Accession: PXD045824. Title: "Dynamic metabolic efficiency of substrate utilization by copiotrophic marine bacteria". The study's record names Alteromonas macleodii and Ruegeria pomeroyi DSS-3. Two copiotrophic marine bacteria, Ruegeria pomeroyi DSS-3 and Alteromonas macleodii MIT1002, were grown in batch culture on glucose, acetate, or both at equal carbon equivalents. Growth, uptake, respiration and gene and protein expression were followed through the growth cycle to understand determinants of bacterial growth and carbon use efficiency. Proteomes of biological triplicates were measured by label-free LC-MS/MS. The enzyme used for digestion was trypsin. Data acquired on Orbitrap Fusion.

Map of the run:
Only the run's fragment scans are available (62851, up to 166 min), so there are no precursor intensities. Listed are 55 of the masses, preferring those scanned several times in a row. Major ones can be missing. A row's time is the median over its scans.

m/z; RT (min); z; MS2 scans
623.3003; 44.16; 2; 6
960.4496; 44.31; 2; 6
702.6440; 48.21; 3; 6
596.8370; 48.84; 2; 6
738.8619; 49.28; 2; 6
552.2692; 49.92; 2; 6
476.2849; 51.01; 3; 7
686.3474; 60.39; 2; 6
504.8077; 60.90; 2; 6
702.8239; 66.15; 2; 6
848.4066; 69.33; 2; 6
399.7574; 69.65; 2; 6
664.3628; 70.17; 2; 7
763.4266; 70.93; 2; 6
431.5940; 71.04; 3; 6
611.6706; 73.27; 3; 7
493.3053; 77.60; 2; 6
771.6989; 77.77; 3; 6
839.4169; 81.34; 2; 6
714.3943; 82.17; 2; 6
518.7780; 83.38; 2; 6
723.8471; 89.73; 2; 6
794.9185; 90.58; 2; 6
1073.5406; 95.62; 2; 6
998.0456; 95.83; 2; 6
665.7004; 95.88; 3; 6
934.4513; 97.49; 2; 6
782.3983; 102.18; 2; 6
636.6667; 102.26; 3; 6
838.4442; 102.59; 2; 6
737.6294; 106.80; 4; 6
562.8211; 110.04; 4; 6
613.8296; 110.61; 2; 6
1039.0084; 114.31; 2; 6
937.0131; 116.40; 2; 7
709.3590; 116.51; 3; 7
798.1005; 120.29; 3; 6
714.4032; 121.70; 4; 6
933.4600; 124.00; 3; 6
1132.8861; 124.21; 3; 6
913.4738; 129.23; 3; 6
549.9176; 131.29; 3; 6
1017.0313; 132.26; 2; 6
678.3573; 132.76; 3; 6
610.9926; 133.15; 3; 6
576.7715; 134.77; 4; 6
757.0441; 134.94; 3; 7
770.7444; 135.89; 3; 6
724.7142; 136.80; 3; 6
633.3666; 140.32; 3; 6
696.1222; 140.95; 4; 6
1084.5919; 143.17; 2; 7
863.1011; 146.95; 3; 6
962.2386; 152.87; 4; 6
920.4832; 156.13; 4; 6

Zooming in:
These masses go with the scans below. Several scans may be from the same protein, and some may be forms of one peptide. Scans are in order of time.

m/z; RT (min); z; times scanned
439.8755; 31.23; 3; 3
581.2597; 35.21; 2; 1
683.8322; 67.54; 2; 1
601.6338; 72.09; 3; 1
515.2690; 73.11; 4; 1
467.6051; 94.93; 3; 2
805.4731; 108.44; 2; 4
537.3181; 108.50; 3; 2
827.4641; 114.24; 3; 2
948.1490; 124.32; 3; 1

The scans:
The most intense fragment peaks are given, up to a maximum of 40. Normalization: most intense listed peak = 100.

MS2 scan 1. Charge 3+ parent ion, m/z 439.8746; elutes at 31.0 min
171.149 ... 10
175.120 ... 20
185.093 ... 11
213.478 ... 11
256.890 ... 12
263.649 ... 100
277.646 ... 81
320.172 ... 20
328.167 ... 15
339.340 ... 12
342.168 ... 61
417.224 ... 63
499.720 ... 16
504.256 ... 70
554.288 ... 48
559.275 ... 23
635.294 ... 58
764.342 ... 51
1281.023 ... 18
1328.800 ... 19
Assigned peaks:
y1: 175.12
y5: 504.26
y6: 635.29
y7: 764.34
b2: 320.17
b3: 417.22
b4: 554.29
b4²⁺: 277.65
b5²⁺: 342.17
Best hit: RYPHEMSGGQR - 99%
Protein: Glutathione import ATP-binding protein GsiA (SPO2813, Q5LPN5)

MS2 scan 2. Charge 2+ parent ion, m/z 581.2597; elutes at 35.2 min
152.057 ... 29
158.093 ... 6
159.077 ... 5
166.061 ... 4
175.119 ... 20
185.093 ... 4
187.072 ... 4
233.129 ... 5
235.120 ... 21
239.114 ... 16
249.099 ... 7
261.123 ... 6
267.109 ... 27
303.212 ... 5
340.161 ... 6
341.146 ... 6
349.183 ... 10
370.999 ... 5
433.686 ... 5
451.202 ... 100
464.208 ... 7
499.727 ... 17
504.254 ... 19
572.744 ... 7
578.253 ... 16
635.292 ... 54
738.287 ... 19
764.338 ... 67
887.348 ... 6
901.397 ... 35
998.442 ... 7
Compared with scan 1, the neutral mass is about 156.10 Da lighter. Shared peaks include scan 1's y1, y5, y6 and y7. Moved by the same mass: scan 1's b3 to 261.12 (b2 here).
Assigned peaks:
y1: 175.12
y5: 504.25
y6: 635.29
y7: 764.34
y8: 901.40
y8²⁺: 451.20
y9: 998.44
y9²⁺: 499.73
b2: 261.12
y1-NH3: 158.09
a2: 233.13
precursor-NH3²⁺: 572.74
int PH: 235.12
int HE-CO: 239.11
int HE-H2O: 249.10
int HE: 267.11
Best hit: YPHEMSGGQR - 99%
Protein: Glutathione import ATP-binding protein GsiA (SPO2813, Q5LPN5)

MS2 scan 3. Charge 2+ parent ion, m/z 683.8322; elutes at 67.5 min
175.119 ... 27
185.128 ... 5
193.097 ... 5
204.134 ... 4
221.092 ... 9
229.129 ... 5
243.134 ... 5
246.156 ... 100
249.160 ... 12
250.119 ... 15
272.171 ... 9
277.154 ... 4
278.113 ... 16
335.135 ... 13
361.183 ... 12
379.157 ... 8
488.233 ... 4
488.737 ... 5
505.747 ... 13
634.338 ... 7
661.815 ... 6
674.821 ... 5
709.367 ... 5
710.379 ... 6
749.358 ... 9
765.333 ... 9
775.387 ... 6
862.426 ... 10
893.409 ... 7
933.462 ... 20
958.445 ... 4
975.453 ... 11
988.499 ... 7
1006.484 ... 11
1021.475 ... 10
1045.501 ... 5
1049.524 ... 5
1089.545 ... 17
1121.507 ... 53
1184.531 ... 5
Assigned peaks:
y1: 175.12
y7: 775.39
y8: 862.43
y9: 933.46
y11: 1089.55
b2: 278.11
b3: 335.14
a2: 250.12
precursor-H2O²⁺: 674.82
Best hit: NYGVASGSELVDR - 99%
Protein: Glutathione import ATP-binding protein GsiA (SPO2813, Q5LPN5)

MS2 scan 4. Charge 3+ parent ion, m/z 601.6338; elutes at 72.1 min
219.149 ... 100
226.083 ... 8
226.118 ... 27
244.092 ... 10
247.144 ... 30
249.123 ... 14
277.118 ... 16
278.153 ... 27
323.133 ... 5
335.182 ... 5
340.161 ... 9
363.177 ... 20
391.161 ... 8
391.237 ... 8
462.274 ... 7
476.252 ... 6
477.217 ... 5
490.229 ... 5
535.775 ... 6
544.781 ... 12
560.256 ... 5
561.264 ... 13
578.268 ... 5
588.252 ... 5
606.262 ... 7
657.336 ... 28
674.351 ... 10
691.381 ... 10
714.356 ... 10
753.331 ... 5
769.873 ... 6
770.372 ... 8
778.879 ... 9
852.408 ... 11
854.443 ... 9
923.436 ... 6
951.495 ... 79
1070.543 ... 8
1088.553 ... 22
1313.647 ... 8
Assigned peaks:
y2: 278.15
y3: 391.24
y4: 462.27
y6: 691.38
y7: 854.44
y8: 951.50
y8²⁺: 476.25
y9: 1088.55
y9²⁺: 544.78
y11²⁺: 657.34
y12²⁺: 714.36
y13²⁺: 778.88
b2: 247.14
b4: 490.23
y6-NH3: 674.35
y9-H2O: 1070.54
y9-H2O²⁺: 535.78
y13-H2O²⁺: 769.87
y13-NH3²⁺: 770.37
a2: 219.15
int EN-H2O: 226.08
int PQ: 226.12
int EN: 244.09
int FE-CO: 249.12
int FE: 277.12
int NPQ: 340.16
int PQH: 363.18
int FEN: 391.16
int NPQH: 477.22
int PYTQA: 561.26
Best hit: VFENPQHPYTQALMK - 99%
Protein: Glutathione import ATP-binding protein GsiA (SPO2813, Q5LPN5)

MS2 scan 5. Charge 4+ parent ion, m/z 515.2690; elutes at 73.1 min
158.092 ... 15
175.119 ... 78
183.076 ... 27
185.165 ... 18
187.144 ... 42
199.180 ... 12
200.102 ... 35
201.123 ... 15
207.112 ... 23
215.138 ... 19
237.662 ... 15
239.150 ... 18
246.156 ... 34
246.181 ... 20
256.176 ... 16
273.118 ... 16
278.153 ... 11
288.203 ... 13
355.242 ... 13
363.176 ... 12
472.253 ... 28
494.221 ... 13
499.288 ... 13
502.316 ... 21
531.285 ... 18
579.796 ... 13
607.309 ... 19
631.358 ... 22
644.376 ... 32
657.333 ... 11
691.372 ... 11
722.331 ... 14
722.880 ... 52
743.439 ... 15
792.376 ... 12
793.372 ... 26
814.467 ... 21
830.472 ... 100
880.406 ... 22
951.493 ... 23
Relative to scan 4, this peptide measures about 255.17 Da heavier. Shared peaks include scan 4's y2, y6, y8 and y11²⁺. Moved by the same mass: scan 4's b2 to 502.32 (b4 here).
Assigned peaks:
y2: 278.15
y6: 691.37
y8: 951.49
y11²⁺: 657.33
b2: 256.18
b3: 355.24
b4: 502.32
b5: 631.36
b2-NH3: 239.15
Best hit: VRVFENPQHPYTQALMK - 99%
Protein: Glutathione import ATP-binding protein GsiA (SPO2813, Q5LPN5)
Looks chimeric with: AQSVLNELR (2+), giving y1 175.12, b2 200.10, y2 288.20, b5 499.29, y4 531.29, y6 743.44, y7 830.47

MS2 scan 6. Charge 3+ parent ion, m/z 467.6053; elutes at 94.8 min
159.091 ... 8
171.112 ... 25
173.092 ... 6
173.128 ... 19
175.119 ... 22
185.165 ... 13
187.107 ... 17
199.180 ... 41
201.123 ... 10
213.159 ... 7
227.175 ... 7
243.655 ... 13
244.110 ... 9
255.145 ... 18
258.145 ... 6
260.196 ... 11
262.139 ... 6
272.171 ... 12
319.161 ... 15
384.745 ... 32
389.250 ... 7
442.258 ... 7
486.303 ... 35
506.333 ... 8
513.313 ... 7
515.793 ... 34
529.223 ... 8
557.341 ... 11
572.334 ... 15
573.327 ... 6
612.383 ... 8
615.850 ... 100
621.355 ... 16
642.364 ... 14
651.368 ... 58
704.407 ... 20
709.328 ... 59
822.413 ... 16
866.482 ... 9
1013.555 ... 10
Assigned peaks:
y1: 175.12
y2: 272.17
y4: 513.31
y5: 612.38
y6²⁺: 384.75
y7²⁺: 442.26
y8²⁺: 515.79
y9²⁺: 572.33
y10²⁺: 615.85
y11²⁺: 651.37
b2: 171.11
b3: 258.15
y2-NH3: 255.15
y7-NH3: 866.48
y8-NH3: 1013.56
y11-H2O²⁺: 642.36
int SL-CO: 173.13
int SL: 201.12
Best hit: VASLFDRVQLPR - 99%
Protein: Glutathione import ATP-binding protein GsiA (SPO2813, Q5LPN5)

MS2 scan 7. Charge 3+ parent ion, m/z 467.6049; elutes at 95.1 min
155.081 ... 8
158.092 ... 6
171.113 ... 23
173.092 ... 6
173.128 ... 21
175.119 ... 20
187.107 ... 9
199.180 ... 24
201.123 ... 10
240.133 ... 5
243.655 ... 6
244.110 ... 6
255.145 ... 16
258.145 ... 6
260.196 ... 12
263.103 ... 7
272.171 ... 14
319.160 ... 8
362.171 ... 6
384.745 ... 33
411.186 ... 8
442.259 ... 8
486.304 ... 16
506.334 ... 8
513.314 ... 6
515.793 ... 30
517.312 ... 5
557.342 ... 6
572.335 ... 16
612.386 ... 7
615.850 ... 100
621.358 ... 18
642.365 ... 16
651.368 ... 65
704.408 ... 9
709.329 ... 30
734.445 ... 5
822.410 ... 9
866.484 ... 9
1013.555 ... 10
The same precursor as scan 6 and at about the same time. The peaks in common include that scan's y4, y5, y6²⁺, y7²⁺, y8²⁺, y9²⁺, y10²⁺ and y11²⁺.
Assigned peaks:
y1: 175.12
y2: 272.17
y4: 513.31
y5: 612.39
y6²⁺: 384.75
y7²⁺: 442.26
y8²⁺: 515.79
y9²⁺: 572.34
y10²⁺: 615.85
y11²⁺: 651.37
b2: 171.11
b3: 258.15
y1-NH3: 158.09
y2-NH3: 255.15
y7-NH3: 866.48
y8-NH3: 1013.56
y11-H2O²⁺: 642.37
b3-H2O: 240.13
int SL-CO: 173.13
int SL: 201.12
int FD: 263.10
Best hit: VASLFDRVQLPR - 99%
Protein: Glutathione import ATP-binding protein GsiA (SPO2813, Q5LPN5)

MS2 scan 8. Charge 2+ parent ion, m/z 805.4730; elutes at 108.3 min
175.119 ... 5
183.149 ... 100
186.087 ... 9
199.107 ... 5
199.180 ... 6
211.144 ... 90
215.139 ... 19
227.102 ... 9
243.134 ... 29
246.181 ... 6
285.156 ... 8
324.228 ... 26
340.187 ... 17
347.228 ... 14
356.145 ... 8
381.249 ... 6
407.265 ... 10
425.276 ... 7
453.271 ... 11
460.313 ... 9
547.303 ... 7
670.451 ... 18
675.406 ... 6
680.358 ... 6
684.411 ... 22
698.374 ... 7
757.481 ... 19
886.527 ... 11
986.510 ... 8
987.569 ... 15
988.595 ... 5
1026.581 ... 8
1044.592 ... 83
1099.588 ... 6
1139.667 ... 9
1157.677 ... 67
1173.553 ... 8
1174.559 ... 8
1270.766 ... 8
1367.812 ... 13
Assigned peaks:
y2: 246.18
y3: 347.23
y4: 460.31
y6: 670.45
y7: 757.48
y8: 886.53
y9: 987.57
y10: 1044.59
y11: 1157.68
y12: 1270.77
y13: 1367.81
y13²⁺: 684.41
b2: 243.13
b3: 340.19
b4: 453.27
y10-H2O: 1026.58
y11-H2O: 1139.67
y13-H2O²⁺: 675.41
a2: 215.14
a4: 425.28
int PI-CO: 183.15
int EP-CO: 199.11
int PI: 211.14
int EP: 227.10
int PII: 324.23
int PIIG: 381.25
Best hit: IEPIIGTESPLLTVK - 99%
Protein: Glutathione import ATP-binding protein GsiA (SPO2813, Q5LPN5)

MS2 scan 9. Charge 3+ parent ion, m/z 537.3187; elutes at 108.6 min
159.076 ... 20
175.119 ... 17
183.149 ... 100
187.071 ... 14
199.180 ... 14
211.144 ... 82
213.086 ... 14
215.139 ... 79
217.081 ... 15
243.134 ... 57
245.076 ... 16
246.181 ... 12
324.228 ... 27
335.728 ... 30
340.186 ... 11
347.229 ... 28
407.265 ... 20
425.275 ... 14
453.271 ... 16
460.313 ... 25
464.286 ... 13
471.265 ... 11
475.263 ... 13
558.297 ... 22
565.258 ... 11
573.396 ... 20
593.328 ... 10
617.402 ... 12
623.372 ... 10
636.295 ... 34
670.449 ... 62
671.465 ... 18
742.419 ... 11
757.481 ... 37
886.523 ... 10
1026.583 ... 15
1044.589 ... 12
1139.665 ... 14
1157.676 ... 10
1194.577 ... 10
The same neutral mass as scan 8, at another charge and at about the same time. Shared peaks include scan 8's y2, y3, y4, y6, y7, y8, y10 and y11.
Assigned peaks:
y2: 246.18
y3: 347.23
y4: 460.31
y5: 573.40
y6: 670.45
y6²⁺: 335.73
y7: 757.48
y8: 886.52
y10: 1044.59
y11: 1157.68
b2: 243.13
b3: 340.19
b4: 453.27
b6: 623.37
y10-H2O: 1026.58
y11-H2O: 1139.67
a2: 215.14
a4: 425.28
int GT: 159.08
int PI-CO: 183.15
int PI: 211.14
int ES: 217.08
int PII: 324.23
Best hit: IEPIIGTESPLLTVK - 99%
Protein: Glutathione import ATP-binding protein GsiA (SPO2813, Q5LPN5)

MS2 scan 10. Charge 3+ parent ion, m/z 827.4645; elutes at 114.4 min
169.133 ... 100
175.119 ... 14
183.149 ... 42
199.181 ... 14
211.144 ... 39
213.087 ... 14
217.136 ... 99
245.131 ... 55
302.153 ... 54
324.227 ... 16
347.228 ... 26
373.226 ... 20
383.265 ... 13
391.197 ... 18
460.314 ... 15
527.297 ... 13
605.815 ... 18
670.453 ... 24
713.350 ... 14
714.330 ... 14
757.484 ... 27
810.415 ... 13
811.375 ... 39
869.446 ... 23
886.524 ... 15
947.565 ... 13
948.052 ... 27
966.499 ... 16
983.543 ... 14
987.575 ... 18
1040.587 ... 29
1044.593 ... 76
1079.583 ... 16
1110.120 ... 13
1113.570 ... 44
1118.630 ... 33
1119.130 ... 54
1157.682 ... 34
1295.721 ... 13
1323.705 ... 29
Relative to scan 9, the neutral mass is about 870.44 Da heavier. Shared peaks include scan 9's y3, y4, y6, y7, y8, y10 and y11. Shifted by that mass: that scan's b2 to 1113.57 (b10 here), b4 to 1323.71 (b12 here).
Assigned peaks:
y3: 347.23
y4: 460.31
y6: 670.45
y7: 757.48
y8: 886.52
y9: 987.58
y10: 1044.59
y11: 1157.68
y17²⁺: 947.57
y19²⁺: 1040.59
y21²⁺: 1118.63
b2: 245.13
b3: 302.15
b10: 1113.57
b11²⁺: 605.82
b12: 1323.71
y21-NH3²⁺: 1110.12
a2: 217.14
a12: 1295.72
int PI-CO: 183.15
int PI: 211.14
int PII: 324.23
int QRIE: 527.30
y21²⁺+i: 1119.13
Best hit: LMGVADQRIEPIIGTESPLLTVK - 99%
Protein: Glutathione import ATP-binding protein GsiA (SPO2813, Q5LPN5)

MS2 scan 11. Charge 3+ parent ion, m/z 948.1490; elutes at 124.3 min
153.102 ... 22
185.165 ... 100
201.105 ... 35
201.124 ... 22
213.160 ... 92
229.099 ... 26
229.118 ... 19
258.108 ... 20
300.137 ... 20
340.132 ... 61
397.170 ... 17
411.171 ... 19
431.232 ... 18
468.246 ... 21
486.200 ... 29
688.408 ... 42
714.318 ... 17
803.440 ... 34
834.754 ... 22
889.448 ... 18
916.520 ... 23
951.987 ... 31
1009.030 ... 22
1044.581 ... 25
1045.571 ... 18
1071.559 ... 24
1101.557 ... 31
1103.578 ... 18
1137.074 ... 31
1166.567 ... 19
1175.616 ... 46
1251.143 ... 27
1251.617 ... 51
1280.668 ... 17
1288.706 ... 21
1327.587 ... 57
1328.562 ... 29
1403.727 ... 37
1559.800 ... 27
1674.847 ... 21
Assigned peaks:
y6: 688.41
y7: 803.44
y8: 916.52
y9: 1044.58
y10: 1175.62
y11: 1288.71
y12: 1403.73
y14: 1559.80
y15: 1674.85
y17²⁺: 951.99
y20²⁺: 1101.56
y21²⁺: 1137.07
b2: 213.16
a2: 185.17
int PM-CO: 201.11
int VE-CO: 201.12
int PM: 229.10
int VE: 229.12
int AGE: 258.11
int PMA: 300.14
int PMAGE: 486.20
Best hit: LVEPMAGEIDLDGVDIMQLDQSGLRK - 99%
Protein: Glutathione import ATP-binding protein GsiA (SPO2813, Q5LPN5)

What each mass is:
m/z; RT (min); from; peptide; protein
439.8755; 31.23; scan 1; RYPHEMSGGQR; Glutathione import ATP-binding protein GsiA (Q5LPN5)
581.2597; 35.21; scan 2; YPHEMSGGQR; Glutathione import ATP-binding protein GsiA (Q5LPN5)
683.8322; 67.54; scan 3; NYGVASGSELVDR; Glutathione import ATP-binding protein GsiA (Q5LPN5)
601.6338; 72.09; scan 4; VFENPQHPYTQALMK; Glutathione import ATP-binding protein GsiA (Q5LPN5)
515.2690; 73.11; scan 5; VRVFENPQHPYTQALMK; Glutathione import ATP-binding protein GsiA (Q5LPN5)
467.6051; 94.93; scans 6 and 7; VASLFDRVQLPR; Glutathione import ATP-binding protein GsiA (Q5LPN5)
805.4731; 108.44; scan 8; IEPIIGTESPLLTVK; Glutathione import ATP-binding protein GsiA (Q5LPN5)
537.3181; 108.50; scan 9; IEPIIGTESPLLTVK; Glutathione import ATP-binding protein GsiA (Q5LPN5)
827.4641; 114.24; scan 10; LMGVADQRIEPIIGTESPLLTVK; Glutathione import ATP-binding protein GsiA (Q5LPN5)
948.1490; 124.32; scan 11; LVEPMAGEIDLDGVDIMQLDQSGLRK; Glutathione import ATP-binding protein GsiA (Q5LPN5)

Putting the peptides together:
- Scans 1, 2, 3, 4, 5, 6, 7, 8, 9, 10 and 11: 9 peptides of Glutathione import ATP-binding protein GsiA (SPO2813, Q5LPN5). These scans cover residues 283-305, 361-386, 418-442, 447-457 and 537-553 of its 621 residues.